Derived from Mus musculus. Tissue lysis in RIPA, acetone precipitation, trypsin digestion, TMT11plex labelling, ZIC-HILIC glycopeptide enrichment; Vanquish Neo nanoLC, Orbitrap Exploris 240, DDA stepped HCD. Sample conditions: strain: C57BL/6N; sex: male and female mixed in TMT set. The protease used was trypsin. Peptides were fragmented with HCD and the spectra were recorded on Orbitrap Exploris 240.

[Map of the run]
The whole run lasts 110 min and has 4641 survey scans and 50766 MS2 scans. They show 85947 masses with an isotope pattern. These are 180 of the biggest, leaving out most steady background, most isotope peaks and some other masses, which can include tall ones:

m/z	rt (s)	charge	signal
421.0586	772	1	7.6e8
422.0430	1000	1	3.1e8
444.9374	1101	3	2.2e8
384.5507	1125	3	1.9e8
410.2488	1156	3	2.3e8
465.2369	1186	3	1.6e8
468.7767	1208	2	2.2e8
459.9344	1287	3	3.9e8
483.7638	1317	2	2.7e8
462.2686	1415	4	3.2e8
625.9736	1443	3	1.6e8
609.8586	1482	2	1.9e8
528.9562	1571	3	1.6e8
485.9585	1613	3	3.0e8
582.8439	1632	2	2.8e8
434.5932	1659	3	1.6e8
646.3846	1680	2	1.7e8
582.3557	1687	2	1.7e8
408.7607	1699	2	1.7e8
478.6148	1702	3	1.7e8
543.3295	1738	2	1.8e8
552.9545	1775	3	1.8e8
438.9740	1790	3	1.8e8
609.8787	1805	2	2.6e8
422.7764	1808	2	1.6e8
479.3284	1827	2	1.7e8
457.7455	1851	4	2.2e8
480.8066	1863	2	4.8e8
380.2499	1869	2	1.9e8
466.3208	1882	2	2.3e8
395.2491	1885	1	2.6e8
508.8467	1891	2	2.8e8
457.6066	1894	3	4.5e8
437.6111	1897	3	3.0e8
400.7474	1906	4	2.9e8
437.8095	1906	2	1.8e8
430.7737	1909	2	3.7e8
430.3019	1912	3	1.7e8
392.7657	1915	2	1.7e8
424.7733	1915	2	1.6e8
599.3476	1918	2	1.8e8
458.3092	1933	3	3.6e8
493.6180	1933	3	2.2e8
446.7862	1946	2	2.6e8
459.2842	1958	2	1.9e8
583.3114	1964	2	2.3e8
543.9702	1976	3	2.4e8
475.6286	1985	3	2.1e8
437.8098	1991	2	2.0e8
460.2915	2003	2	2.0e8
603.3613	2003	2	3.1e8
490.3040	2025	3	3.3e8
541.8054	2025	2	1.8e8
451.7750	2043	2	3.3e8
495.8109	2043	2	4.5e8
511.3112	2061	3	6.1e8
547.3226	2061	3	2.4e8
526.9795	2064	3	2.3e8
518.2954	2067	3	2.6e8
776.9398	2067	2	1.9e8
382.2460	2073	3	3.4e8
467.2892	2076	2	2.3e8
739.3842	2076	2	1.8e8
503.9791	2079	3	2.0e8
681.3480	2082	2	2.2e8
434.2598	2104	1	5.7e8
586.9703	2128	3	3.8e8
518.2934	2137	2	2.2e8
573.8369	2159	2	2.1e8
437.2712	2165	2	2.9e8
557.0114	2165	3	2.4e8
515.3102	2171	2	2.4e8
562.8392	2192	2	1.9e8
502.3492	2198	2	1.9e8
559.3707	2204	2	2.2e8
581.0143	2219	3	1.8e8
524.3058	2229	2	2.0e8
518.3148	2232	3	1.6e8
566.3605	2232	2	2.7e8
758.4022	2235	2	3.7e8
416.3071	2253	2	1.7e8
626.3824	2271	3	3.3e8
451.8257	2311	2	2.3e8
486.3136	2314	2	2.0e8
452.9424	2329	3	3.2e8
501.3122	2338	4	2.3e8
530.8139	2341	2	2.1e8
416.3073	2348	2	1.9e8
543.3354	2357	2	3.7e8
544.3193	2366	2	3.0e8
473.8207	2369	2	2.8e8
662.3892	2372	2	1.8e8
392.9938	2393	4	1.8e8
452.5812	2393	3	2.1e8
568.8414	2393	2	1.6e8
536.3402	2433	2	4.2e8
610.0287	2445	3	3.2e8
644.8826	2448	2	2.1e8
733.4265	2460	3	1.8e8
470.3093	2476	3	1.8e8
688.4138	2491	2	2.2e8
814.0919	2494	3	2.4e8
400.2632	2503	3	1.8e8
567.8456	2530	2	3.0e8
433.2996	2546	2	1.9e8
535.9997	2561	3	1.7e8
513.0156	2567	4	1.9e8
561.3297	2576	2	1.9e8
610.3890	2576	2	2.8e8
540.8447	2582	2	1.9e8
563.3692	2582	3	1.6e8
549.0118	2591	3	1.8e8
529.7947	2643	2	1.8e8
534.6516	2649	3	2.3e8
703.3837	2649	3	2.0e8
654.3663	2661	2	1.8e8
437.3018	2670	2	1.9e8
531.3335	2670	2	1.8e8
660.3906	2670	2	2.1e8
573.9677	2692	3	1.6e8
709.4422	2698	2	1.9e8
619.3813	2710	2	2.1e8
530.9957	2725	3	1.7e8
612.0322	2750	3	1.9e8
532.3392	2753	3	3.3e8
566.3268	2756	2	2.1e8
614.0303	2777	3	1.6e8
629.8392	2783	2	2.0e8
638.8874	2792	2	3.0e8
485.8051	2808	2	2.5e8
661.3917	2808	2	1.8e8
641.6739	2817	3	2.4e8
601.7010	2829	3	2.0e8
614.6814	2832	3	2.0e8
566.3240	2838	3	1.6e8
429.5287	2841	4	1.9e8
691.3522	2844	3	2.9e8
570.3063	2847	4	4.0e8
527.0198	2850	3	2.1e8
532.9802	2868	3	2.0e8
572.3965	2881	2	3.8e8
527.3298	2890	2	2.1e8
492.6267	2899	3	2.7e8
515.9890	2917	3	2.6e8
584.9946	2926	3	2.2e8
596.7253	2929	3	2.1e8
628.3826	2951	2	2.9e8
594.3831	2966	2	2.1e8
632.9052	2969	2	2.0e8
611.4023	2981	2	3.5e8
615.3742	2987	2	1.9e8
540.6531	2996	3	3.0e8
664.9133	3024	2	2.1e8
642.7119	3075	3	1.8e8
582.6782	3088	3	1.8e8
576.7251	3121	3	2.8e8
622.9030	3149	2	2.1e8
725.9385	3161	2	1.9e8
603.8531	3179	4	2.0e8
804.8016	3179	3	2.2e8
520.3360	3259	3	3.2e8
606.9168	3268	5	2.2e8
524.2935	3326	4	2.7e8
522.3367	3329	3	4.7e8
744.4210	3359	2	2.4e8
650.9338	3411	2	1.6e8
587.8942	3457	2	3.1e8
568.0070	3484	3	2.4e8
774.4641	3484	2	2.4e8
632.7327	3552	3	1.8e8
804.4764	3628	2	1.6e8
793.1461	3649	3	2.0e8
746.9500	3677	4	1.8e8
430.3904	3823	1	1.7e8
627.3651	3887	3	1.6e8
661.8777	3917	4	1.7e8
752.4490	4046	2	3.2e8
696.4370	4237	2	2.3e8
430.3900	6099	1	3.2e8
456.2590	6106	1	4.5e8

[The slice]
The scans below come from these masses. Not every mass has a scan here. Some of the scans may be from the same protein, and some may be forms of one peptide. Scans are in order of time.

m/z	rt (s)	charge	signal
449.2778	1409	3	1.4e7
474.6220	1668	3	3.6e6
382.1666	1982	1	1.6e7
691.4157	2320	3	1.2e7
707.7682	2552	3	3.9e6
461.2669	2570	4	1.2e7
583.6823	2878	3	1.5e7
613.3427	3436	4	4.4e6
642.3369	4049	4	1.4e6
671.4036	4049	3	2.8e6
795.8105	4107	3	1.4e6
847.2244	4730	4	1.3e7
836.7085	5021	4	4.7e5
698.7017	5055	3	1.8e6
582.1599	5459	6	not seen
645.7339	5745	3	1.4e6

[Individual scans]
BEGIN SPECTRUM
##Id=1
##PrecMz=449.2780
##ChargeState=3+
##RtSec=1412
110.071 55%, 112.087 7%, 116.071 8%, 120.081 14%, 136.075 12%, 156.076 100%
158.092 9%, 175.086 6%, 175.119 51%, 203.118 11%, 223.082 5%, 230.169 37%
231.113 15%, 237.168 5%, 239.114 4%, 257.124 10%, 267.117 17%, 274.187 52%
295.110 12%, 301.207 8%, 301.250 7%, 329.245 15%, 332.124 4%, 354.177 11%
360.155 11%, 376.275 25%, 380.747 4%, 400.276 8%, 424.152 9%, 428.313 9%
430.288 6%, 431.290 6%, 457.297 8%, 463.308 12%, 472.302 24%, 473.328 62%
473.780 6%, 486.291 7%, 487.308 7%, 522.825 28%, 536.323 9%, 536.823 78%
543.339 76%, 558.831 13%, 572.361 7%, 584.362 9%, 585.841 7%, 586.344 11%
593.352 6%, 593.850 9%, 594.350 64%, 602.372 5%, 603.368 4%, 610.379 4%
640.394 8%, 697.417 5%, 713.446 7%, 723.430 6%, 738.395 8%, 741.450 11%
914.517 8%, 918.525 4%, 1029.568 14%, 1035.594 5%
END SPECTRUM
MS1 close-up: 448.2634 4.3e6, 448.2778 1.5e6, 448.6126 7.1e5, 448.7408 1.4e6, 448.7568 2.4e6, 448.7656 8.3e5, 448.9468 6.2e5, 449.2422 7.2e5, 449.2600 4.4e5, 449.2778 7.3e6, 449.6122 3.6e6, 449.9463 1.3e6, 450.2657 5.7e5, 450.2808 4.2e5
Likeliest peptide: [+229.1629]-AVGEK[+229.1629]EVR 99%
Peak annotations: 536.82 b6++; 274.19 y2; 175.12 y1; 230.17 intact tag; 472.30 b5++; 586.34 b4; 158.09 y1-NH3; 457.30 b3; 400.28 b2; 301.21 b1; 112.09 imm R-NH3; 473.78 y6++; 380.75 y4++

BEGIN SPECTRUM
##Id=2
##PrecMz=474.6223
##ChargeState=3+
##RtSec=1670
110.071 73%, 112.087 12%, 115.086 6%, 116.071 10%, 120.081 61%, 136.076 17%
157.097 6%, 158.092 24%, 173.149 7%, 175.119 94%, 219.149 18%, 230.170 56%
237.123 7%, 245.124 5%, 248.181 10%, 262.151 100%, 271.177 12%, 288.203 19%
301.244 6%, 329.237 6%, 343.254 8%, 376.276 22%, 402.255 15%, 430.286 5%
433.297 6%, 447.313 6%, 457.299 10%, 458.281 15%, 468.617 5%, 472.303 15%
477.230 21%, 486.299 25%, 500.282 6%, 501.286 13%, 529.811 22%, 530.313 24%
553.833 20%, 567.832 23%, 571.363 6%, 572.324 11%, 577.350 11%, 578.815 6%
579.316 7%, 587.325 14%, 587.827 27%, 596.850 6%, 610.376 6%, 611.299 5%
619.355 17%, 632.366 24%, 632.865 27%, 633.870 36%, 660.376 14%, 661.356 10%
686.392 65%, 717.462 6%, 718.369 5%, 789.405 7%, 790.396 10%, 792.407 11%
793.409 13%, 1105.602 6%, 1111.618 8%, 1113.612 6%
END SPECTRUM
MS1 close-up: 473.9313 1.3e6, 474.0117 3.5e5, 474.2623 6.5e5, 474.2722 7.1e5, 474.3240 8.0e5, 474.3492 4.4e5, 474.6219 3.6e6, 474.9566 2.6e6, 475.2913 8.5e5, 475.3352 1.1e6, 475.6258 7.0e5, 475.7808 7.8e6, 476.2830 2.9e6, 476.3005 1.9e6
Likeliest peptide: [+229.1629]-SK[+229.1629]EPAYIR 95%
Peak annotations: 175.12 y1; 230.17 intact tag; 486.30 b5++; 158.09 y1-NH3; 567.83 b6++; 288.20 y2; 136.08 imm Y; 619.36 y5; 402.26 b3++; 112.09 imm R-NH3; 271.18 y2-NH3; 468.62 precursor-H2O+++

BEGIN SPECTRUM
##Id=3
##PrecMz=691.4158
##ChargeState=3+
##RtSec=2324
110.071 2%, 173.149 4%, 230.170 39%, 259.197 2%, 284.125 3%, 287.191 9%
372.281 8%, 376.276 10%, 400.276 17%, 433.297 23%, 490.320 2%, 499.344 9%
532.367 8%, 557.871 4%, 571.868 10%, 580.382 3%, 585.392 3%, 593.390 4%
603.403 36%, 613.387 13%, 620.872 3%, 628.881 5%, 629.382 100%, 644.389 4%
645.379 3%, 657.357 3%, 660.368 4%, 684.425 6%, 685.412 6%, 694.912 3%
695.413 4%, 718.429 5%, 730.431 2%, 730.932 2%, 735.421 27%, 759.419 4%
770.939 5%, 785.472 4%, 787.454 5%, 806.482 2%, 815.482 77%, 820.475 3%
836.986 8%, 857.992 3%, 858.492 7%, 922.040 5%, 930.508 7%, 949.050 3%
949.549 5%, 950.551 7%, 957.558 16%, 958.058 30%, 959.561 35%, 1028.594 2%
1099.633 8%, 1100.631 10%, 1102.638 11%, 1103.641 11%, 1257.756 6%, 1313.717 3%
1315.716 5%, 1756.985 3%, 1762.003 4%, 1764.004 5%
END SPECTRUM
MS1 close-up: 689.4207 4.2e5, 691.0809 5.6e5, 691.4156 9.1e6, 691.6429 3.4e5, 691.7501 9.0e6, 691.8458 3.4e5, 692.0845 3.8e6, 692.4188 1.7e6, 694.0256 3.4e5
Likeliest peptide: [+229.1629]-GIVNATK[+229.1629]DPDAVGK[+229.1629] 99%
Peak annotations: 629.38 b8++; 815.48 y6; 230.17 intact tag; 603.40 y4; 735.42 b10++; 433.30 y2; 400.28 b2; 613.39 b4; 571.87 b7++; 376.28 y1; 499.34 b3; 287.19 b1; 372.28 a2; 532.37 y3; 836.99 y12++; 930.51 y7; 685.41 precursor-H2O+++; 1257.76 b8; 684.43 b5; 770.94 b11++; 718.43 y5; 787.45 y11++; 785.47 b6; 644.39 y8++; 695.41 y9++ M+1; 585.39 y4-H2O; 694.91 y9++; 820.48 b12++; 284.13 internal PDA; 645.38 internal ATK[+229.1629]D; 620.87 b8-NH3++; 730.93 y10++ M+1; 730.43 y10++; 259.20 a1

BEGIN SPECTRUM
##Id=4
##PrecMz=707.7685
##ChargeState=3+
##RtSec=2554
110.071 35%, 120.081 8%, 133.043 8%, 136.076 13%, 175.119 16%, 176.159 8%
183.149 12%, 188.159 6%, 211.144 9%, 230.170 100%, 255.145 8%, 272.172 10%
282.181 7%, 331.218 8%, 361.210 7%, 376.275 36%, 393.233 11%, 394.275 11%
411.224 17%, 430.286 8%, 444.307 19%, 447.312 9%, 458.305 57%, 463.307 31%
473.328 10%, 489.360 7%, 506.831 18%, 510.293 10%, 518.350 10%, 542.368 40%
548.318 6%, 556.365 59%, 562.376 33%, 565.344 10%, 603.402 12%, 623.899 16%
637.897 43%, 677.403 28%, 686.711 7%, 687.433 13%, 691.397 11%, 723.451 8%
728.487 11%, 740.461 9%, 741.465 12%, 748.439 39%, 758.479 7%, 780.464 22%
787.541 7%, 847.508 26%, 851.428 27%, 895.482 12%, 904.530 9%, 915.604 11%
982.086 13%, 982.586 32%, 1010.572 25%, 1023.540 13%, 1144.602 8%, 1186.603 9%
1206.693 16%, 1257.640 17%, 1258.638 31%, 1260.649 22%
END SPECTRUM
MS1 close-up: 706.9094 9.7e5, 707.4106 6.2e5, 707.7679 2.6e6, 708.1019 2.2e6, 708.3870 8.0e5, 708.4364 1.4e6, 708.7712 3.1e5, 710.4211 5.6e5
Likeliest peptide: [+229.1629]-TVK[+229.1629]QPVYVADVSK[+229.1629] 99%
Peak annotations: 230.17 intact tag; 556.37 b6++; 458.31 b4++; 637.90 b7++; 748.44 y5; 376.28 y1; 562.38 y3; 463.31 y2; 677.40 y4; 847.51 y6; 1010.57 y7; 780.46 b10++; 506.83 b5++; 1206.69 y9; 687.43 b8++; 136.08 imm Y; 915.60 b4; 394.28 b3++; 331.22 b1; 430.29 b2; 787.54 b3

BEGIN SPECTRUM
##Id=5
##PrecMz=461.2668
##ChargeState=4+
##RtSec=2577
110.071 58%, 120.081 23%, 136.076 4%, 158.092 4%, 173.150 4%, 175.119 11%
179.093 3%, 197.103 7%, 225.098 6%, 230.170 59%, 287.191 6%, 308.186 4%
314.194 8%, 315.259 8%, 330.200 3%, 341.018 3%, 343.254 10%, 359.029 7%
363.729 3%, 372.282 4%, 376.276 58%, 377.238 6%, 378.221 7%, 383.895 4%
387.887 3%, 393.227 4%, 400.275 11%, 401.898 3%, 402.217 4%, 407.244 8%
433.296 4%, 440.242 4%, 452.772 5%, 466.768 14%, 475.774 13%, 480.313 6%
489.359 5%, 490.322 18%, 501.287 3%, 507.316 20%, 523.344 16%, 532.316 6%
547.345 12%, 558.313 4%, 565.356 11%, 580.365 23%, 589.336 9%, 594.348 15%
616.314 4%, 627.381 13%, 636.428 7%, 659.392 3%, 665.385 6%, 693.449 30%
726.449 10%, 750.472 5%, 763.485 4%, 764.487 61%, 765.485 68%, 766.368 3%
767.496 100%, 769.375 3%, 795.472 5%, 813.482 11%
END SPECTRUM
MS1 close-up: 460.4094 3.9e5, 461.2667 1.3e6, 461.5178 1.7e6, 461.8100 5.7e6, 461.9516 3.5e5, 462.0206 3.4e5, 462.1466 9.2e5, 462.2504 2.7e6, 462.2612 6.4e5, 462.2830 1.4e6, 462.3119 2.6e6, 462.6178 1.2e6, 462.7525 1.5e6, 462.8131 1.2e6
Likeliest peptide: [+229.1629]-FIHVSHLNASMK[+229.1629] 99%
Peak annotations: 230.17 intact tag; 110.07 imm H; 376.28 y1; 120.08 imm F; 507.32 y2; 490.32 b2; 594.35 y3; 466.77 b6-H2O++; 475.77 b6++; 627.38 b3; 813.48 b5; 726.45 b4; 589.34 b8++; 314.19 b3++; 407.24 b5++; 532.32 b7++; 665.39 y4; 377.24 b1; 795.47 b5-H2O; 393.23 b8+++; 363.73 b4++

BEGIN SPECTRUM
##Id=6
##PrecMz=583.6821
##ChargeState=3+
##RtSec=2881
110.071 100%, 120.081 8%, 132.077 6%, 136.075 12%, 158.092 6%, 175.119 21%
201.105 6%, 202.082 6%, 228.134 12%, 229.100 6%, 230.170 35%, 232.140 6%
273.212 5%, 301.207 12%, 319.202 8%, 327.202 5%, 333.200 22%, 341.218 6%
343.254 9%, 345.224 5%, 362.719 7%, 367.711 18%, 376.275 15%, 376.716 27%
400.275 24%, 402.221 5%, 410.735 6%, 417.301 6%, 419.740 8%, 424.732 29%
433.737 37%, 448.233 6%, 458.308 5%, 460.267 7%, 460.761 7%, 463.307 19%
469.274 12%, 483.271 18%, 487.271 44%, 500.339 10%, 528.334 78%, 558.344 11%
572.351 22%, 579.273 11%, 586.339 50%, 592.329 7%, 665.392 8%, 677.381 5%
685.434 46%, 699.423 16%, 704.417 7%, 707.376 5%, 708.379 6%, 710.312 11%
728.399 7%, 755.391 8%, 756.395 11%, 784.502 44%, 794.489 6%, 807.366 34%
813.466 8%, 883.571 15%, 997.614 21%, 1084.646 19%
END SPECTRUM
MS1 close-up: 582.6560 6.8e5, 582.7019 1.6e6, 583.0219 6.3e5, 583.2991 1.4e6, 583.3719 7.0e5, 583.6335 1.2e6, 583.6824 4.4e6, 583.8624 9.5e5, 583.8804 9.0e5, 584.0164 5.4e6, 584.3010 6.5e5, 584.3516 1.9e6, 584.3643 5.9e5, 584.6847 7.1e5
Likeliest peptide: [+229.1629]-AVQHSNVVINLIGR 99%
Peak annotations: 110.07 imm H; 528.33 b3; 685.43 y6; 784.50 y7; 433.74 b6++; 230.17 intact tag; 424.73 b6-H2O++; 376.72 b5++; 400.28 b2; 572.35 y5; 333.20 b4++; 175.12 y1; 997.61 y9; 1084.65 y10; 483.27 b7++; 367.71 b5-H2O++; 883.57 y8; 301.21 b1; 228.13 internal VQ; 500.34 a3; 665.39 b4; 202.08 internal SN; 341.22 internal INL; 158.09 y1-NH3; 232.14 y2; 345.22 y3; 458.31 y4; 327.20 internal VIN; 273.21 a1

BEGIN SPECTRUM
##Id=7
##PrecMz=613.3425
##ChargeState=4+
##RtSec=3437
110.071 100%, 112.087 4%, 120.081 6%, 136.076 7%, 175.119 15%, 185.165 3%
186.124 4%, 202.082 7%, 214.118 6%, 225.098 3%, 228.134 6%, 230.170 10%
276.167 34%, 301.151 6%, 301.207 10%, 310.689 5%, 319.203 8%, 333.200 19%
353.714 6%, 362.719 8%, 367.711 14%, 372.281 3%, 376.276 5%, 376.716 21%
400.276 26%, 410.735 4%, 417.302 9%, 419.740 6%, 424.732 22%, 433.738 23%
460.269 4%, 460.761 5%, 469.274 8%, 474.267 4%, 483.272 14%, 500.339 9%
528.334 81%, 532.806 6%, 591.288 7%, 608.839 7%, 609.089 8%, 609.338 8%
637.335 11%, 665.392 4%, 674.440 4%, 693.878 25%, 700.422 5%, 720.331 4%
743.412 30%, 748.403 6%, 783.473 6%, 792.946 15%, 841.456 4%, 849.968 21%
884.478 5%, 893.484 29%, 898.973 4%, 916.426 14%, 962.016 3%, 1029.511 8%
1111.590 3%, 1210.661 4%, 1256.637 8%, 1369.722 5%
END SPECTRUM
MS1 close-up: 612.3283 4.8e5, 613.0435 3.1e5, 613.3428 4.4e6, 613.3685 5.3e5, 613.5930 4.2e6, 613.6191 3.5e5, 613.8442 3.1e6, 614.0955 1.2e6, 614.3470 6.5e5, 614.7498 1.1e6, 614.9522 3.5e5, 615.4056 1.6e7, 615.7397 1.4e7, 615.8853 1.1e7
Relative to scan 6, the neutral mass is about 701.32 Da heavier. Recurring here: that scan's b2, b3, b4, b4++, b5++, b6++, b7++ and y1.
Likeliest peptide: [+229.1629]-AVQHSNVVINLIGREWETR 99%
Peak annotations: 110.07 imm H; 528.33 b3; 276.17 y2; 743.41 y12++; 893.48 y15++; 400.28 b2; 693.88 y11++; 433.74 b6++; 424.73 b6-H2O++; 849.97 y14++; 376.72 b5++; 333.20 b4++; 175.12 y1; 792.95 y13++; 483.27 b7++; 367.71 b5-H2O++; 916.43 y7-NH3; 637.34 y10++; 301.21 b1; 230.17 intact tag; 500.34 a3; 1029.51 y8-NH3; 609.09 precursor-NH3++++; 609.34 precursor-NH3++++ M+1; 1256.64 y10-NH3; 202.08 internal SN; 608.84 precursor-H2O++++; 591.29 y4; 301.15 internal SNV; 214.12 internal NV; 228.13 internal VQ; 532.81 b8++; 884.48 y15-H2O++; 1369.72 y11-NH3; 720.33 y5; 474.27 b7-H2O++; 112.09 imm R-NH3; 841.46 y14-NH3++; 665.39 b4; 186.12 internal NV-CO; 962.02 y16++; 225.10 internal HS; 372.28 a2

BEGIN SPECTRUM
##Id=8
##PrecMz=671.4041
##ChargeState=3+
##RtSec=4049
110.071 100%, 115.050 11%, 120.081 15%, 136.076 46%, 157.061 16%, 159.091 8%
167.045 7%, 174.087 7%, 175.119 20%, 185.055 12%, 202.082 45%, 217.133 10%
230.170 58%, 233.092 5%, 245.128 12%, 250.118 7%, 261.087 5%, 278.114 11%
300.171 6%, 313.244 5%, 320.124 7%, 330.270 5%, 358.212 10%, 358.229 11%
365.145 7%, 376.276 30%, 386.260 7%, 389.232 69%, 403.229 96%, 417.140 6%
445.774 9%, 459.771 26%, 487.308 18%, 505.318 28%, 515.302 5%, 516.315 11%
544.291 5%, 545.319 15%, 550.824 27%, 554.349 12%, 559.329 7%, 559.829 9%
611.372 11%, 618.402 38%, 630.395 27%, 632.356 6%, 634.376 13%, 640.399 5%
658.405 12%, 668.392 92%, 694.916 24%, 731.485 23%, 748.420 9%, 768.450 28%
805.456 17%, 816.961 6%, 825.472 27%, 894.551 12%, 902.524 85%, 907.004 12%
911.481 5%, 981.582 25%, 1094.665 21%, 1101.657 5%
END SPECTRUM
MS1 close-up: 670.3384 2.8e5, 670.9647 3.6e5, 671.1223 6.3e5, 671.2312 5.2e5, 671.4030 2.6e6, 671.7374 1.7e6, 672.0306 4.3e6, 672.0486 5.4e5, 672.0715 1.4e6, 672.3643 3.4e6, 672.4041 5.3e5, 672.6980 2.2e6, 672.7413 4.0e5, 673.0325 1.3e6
Likeliest peptide: [+229.1629]-GAPVGGHILSYLLEK[+229.1629] 99%
Peak annotations: 110.07 imm H; 403.23 b7++; 668.39 b6; 230.17 intact tag; 136.08 imm Y; 618.40 y3; 376.28 y1; 505.32 y2; 550.82 b10-H2O++; 459.77 b8++; 981.58 y6; 731.49 y4; 1094.67 y7; 487.31 y2-H2O; 805.46 b7; 894.55 y5; 554.35 b4; 358.23 b2; 516.32 b9++; 611.37 b5; 115.05 internal GG; 559.83 b10++; 632.36 b11-H2O++; 640.40 a6

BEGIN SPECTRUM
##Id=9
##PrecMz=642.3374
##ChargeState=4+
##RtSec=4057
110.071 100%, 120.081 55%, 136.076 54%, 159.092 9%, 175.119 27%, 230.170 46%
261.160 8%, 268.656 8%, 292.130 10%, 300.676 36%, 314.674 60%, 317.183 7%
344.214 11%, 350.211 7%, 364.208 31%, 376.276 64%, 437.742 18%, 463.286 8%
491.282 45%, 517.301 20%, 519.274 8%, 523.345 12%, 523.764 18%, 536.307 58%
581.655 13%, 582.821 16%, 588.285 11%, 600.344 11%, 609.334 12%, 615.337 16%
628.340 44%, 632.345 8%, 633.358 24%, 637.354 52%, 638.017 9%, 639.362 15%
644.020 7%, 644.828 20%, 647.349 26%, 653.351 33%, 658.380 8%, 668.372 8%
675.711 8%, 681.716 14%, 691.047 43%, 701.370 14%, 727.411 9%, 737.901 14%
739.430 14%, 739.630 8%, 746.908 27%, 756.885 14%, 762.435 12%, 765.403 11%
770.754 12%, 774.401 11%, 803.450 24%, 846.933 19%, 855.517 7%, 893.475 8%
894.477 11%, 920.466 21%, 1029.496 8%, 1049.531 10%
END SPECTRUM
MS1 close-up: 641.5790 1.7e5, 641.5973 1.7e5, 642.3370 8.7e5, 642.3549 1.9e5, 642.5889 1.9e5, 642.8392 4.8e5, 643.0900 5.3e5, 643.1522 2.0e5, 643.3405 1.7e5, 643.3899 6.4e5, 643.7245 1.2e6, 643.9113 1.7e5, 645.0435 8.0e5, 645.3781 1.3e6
Likeliest peptide: [+229.1629]-NFHVFYQLLEGGEEETLRR 99%
Peak annotations: 110.07 imm H; 314.67 b3++; 120.08 imm F; 136.08 imm Y; 230.17 intact tag; 491.28 b2; 628.34 b3; 364.21 b4++; 175.12 y1; 920.47 y15++; 644.83 y11++; 846.93 y14++; 437.74 b5++; 523.76 y9++; 756.89 y13-NH3++; 701.37 y12++; 344.21 b1; 588.29 y10++; 765.40 y13++; 600.34 a3; 292.13 internal YQ; 727.41 b4; 519.27 b6++; 463.29 a2; 1029.50 y9-NH3

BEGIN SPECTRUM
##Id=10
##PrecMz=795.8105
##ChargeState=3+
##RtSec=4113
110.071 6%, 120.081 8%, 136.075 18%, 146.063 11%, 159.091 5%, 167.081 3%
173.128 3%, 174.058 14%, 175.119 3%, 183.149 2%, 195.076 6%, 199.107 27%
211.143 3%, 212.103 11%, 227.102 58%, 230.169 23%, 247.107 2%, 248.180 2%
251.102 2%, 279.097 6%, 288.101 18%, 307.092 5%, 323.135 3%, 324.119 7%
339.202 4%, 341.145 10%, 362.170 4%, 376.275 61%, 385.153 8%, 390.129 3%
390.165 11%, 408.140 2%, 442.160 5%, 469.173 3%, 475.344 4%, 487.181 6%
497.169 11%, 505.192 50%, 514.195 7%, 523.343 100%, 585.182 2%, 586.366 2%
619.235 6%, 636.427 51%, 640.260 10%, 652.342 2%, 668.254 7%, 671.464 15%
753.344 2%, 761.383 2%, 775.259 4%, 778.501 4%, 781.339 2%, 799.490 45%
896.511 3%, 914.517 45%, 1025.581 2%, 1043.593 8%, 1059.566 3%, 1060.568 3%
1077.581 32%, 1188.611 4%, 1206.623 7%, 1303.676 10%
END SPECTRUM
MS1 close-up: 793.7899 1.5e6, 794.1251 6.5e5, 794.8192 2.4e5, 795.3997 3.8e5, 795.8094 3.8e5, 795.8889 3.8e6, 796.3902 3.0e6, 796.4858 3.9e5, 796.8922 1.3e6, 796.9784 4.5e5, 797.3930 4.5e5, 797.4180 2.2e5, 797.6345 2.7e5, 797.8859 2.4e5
Likeliest peptide: [+229.1629]-VLQSLGSEPIQYAVPVVK[+229.1629] 60%
Peak annotations: 376.28 y1; 230.17 intact tag; 136.08 imm Y; 671.46 y4; 1043.59 b8; 475.34 y2; 1025.58 b8-H2O

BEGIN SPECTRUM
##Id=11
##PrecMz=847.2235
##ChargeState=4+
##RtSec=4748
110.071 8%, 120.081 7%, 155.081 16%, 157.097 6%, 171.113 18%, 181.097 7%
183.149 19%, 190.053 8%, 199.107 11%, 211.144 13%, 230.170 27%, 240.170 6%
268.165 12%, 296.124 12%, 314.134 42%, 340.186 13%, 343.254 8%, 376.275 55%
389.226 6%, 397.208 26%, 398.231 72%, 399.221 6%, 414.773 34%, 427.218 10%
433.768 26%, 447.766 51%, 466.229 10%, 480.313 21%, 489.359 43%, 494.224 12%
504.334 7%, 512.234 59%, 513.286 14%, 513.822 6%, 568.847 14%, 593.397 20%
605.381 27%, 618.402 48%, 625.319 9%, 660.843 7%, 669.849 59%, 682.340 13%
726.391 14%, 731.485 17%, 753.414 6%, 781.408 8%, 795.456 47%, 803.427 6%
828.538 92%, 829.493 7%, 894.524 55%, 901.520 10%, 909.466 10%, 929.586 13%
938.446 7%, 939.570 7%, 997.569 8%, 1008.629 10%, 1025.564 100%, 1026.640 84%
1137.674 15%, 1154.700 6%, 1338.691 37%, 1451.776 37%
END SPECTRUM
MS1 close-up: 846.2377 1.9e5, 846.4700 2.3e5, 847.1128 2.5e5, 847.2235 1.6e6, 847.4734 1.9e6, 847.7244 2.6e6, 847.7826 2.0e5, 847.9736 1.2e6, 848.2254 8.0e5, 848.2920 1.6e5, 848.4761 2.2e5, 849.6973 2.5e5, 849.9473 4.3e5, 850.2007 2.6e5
Likeliest peptide: [+229.1629]-IHISDVMPTDLPGLEDLGVQPTPLELK[+229.1629] 99%
Peak annotations: 1025.56 b7; 828.54 y5; 1026.64 y7; 398.23 b5++; 512.23 internal PGLED; 669.85 b10++; 894.52 b6; 376.28 y1; 447.77 b6++; 618.40 y3; 795.46 b5; 489.36 y2; 314.13 internal PTD; 1451.78 b11; 1338.69 b10; 414.77 y5++; 230.17 intact tag; 397.21 internal PGLE; 480.31 b2; 593.40 b3; 183.15 internal LP-CO; 171.11 internal GL; 731.49 y4; 155.08 internal PG; 1137.67 y8-NH3; 726.39 b11++; 568.85 y8-H2O++; 513.29 b7++; 929.59 y6; 340.19 internal PLE; 211.14 internal LP; 296.12 internal PTD-H2O; 268.17 internal LPG; 199.11 internal PT; 1008.63 y7-H2O; 427.22 internal PTDL; 625.32 internal PGLEDL; 110.07 imm H; 997.57 a7; 343.25 b1; 181.10 internal PT-H2O; 660.84 b10-H2O++; 803.43 b13++; 1154.70 y8; 157.10 internal GV; 389.23 b5-H2O++; 513.82 y7++

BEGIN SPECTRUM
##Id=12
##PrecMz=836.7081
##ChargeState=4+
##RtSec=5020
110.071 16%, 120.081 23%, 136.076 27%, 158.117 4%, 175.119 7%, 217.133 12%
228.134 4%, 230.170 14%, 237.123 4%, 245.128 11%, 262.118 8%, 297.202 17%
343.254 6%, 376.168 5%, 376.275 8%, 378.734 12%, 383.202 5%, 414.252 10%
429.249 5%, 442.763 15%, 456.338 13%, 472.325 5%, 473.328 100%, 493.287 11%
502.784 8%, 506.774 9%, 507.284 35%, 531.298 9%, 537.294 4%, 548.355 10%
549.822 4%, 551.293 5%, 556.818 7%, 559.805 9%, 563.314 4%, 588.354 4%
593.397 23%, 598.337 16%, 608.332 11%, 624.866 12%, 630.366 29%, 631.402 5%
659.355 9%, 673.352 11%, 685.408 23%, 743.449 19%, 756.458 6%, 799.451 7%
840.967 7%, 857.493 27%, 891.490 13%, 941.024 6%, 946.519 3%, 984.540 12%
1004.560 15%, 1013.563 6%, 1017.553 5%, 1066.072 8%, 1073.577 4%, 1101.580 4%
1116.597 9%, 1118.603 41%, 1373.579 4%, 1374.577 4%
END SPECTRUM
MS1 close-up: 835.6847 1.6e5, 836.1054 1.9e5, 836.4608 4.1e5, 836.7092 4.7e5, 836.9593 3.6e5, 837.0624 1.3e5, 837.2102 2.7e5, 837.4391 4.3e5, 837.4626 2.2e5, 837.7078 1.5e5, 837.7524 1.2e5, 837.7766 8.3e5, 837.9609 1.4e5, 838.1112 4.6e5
Likeliest peptide: [+229.1629]-LLHYAGEVTYSVTGFLDK[+229.1629]NNDLLFR 99%
Peak annotations: 507.28 b7++; 136.08 imm Y; 120.08 imm F; 593.40 b3; 297.20 b3++; 110.07 imm H; 598.34 b9-H2O++; 442.76 b6++; 230.17 intact tag; 891.49 y13++; 456.34 b2; 378.73 b4++; 984.54 y15++; 624.87 y8++; 414.25 b5++; 548.36 y4; 1116.60 y17++; 1066.07 y16++; 175.12 y1; 556.82 b8++; 840.97 y12++; 756.46 b4; 941.02 y14++; 343.25 b1; 1013.56 b7
Probably co-isolated: [+229.1629]-DSVVLNFNPFMAFNPDPK[+229.1629] (3+, m/z 837.44): 376.28 y1; 473.33 y2; 531.30 b3; 588.35 y3; 630.37 b4; 685.41 y4; 743.45 b5; 799.45 y5; 857.49 b6; 946.52 y6; 1004.56 b7; 1017.55 y7; 1118.60 b8

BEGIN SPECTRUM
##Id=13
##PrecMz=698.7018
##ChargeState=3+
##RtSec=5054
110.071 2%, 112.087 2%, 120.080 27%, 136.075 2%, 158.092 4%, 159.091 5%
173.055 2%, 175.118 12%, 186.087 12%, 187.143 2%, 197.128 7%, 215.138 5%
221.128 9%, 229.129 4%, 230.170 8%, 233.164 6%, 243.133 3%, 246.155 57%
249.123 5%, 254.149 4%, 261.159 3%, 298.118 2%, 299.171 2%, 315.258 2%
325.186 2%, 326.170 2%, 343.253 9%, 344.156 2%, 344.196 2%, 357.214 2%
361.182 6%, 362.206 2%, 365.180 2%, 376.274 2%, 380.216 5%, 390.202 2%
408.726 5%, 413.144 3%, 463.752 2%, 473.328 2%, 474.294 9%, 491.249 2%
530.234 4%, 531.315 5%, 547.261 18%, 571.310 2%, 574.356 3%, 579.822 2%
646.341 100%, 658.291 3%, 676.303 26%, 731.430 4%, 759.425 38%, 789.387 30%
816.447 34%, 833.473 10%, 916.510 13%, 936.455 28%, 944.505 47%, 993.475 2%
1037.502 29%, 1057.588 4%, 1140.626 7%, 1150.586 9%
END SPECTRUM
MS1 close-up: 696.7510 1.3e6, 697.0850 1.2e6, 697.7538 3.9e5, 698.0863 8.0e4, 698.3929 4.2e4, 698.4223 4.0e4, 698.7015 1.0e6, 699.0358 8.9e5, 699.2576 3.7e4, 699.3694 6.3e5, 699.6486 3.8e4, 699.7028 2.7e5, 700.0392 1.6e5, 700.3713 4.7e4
Likeliest peptide: [+229.1629]-LMGDLGQLTFLEWDAR 99%
Peak annotations: 646.34 b4; 246.16 y2; 944.51 b7; 759.43 b5; 816.45 b6; 789.39 y6; 1037.50 y8; 936.46 y7; 120.08 imm F; 676.30 y5; 547.26 y4; 916.51 a7; 186.09 internal GQ; 175.12 y1; 1150.59 y9; 474.29 b2; 221.13 internal TF-CO; 343.25 b1; 230.17 intact tag; 1140.63 b9-H2O; 197.13 internal LT-H2O; 361.18 y3; 233.16 internal FL-CO; 249.12 internal TF; 531.32 b3; 215.14 internal LT; 159.09 imm W; 530.23 y4-NH3; 1057.59 b8; 229.13 y2-NH3; 158.09 y1-NH3; 731.43 a5; 261.16 internal FL; 243.13 internal LE; 658.29 y5-H2O; 299.17 internal LGQ; 315.26 a1; 187.14 internal LT-CO; 362.21 internal LTF; 344.20 internal LTF-H2O; 390.20 internal FLE; 344.16 y3-NH3; 112.09 imm R-NH3; 173.06 internal GD; 491.25 internal TFLE

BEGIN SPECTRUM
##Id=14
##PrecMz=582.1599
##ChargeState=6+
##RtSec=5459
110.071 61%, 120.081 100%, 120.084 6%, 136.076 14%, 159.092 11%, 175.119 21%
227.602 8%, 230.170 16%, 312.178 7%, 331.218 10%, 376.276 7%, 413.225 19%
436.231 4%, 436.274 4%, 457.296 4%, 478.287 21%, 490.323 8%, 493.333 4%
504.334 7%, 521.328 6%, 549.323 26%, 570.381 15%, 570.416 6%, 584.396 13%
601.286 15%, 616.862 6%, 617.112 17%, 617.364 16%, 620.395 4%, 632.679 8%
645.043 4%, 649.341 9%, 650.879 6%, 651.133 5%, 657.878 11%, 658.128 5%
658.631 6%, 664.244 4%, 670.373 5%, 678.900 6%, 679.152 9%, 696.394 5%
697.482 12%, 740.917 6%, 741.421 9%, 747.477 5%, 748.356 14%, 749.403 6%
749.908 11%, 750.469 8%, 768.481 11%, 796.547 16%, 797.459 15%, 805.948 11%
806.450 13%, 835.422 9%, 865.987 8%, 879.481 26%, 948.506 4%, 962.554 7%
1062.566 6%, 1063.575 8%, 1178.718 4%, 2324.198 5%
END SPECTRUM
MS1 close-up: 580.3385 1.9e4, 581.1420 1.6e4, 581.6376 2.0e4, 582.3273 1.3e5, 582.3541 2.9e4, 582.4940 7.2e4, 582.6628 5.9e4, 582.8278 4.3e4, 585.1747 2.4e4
Likeliest peptide: [+229.1629]-TFAFTGPNRYLLFHLVK[+229.1629]YIFGMTHR 99%
Peak annotations: 120.08 imm F; 110.07 imm H; 549.32 b3; 879.48 b13++; 478.29 b2; 175.12 y1; 413.23 y3; 230.17 intact tag; 601.29 y5; 797.46 y11++; 748.36 y6; 136.08 imm Y; 806.45 b12++ M+1; 805.95 b12++; 749.91 b11++ M+1; 331.22 b1; 741.42 y10++ M+1; 865.99 y12++; 312.18 y2; 521.33 a3; 740.92 y10++; 749.40 b11++; 570.42 internal LVK[+229.1629]; 696.39 b4; 620.40 internal VK[+229.1629]Y

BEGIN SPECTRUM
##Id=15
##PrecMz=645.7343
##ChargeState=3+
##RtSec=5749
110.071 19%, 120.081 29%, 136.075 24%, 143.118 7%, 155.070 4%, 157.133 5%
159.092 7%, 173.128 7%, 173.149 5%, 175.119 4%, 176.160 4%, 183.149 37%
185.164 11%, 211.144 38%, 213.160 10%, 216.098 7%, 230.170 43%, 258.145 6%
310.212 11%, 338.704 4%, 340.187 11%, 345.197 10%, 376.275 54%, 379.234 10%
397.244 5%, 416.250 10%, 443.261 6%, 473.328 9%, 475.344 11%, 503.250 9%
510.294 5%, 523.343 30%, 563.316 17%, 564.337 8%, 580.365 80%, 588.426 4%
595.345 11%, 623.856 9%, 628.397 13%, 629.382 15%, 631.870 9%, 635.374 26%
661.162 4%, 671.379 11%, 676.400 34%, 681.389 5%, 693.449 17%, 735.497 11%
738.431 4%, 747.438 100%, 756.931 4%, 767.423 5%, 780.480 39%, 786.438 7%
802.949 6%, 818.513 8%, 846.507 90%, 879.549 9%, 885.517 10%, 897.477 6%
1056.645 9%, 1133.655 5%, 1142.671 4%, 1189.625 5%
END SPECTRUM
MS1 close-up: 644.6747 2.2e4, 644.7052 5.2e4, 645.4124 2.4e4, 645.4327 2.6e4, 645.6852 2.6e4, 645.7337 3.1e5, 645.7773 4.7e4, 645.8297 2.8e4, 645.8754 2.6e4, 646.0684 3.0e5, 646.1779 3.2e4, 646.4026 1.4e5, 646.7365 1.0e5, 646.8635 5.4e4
Likeliest peptide: [+229.1629]-WFLAVPLVSLGFK[+229.1629] 99%
Peak annotations: 747.44 b4; 846.51 b5; 580.37 y3; 376.28 y1; 230.17 intact tag; 780.48 y5; 211.14 internal PL; 183.15 internal PL-CO; 676.40 b3; 523.34 y2; 120.08 imm F; 693.45 y4; 563.32 b2; 310.21 internal VPL; 185.16 internal LV-CO; 213.16 internal LV; 416.25 b1; 879.55 y6; 1056.65 b7; 818.51 a5; 159.09 imm W; 258.15 internal SLG; 397.24 internal PLVS

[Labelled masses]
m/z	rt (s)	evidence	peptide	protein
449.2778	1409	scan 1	[+229.1629]-AVGEK[+229.1629]EVR	Ndufa9
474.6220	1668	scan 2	[+229.1629]-SK[+229.1629]EPAYIR	Myo1c
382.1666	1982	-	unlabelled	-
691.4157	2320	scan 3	[+229.1629]-GIVNATK[+229.1629]DPDAVGK[+229.1629]	Ndufa9
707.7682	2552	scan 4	[+229.1629]-TVK[+229.1629]QPVYVADVSK[+229.1629]	Ndufa9
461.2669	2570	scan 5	[+229.1629]-FIHVSHLNASMK[+229.1629]	Ndufa9
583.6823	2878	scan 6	[+229.1629]-AVQHSNVVINLIGR	Ndufa9
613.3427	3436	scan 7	[+229.1629]-AVQHSNVVINLIGREWETR	Ndufa9
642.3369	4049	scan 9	[+229.1629]-NFHVFYQLLEGGEEETLRR	Myo1c
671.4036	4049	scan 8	[+229.1629]-GAPVGGHILSYLLEK[+229.1629]	Myo1c
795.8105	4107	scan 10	[+229.1629]-VLQSLGSEPIQYAVPVVK[+229.1629] (uncertain)	Myo1c, if the peptide is right
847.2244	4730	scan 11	[+229.1629]-IHISDVMPTDLPGLEDLGVQPTPLELK[+229.1629]	Ndufa9
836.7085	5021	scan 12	[+229.1629]-LLHYAGEVTYSVTGFLDK[+229.1629]NNDLLFR	Myo1c
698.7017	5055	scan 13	[+229.1629]-LMGDLGQLTFLEWDAR	Ndufa9
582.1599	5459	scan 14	[+229.1629]-TFAFTGPNRYLLFHLVK[+229.1629]YIFGMTHR	Ndufa9
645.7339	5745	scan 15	[+229.1629]-WFLAVPLVSLGFK[+229.1629]	Ndufa9

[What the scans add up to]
- Scans 1, 3, 4, 5, 6, 7, 11, 13, 14 and 15: 10 peptides of NADH dehydrogenase [ubiquinone] 1 alpha subcomplex subunit 9, mitochondrial (Ndufa9, Q9DC69). These scans cover residues 96-111, 119-137, 164-175, 185-192, 222-286 and 322-348 of its 377 residues.
- Scans 2, 8, 9 and 12: 4 peptides of Unconventional myosin-Ic (Myo1c, Q9WTI7). These scans cover residues 210-224, 236-254, 544-568 and 617-624 of its 1063 residues. Scan 10 may belong here too.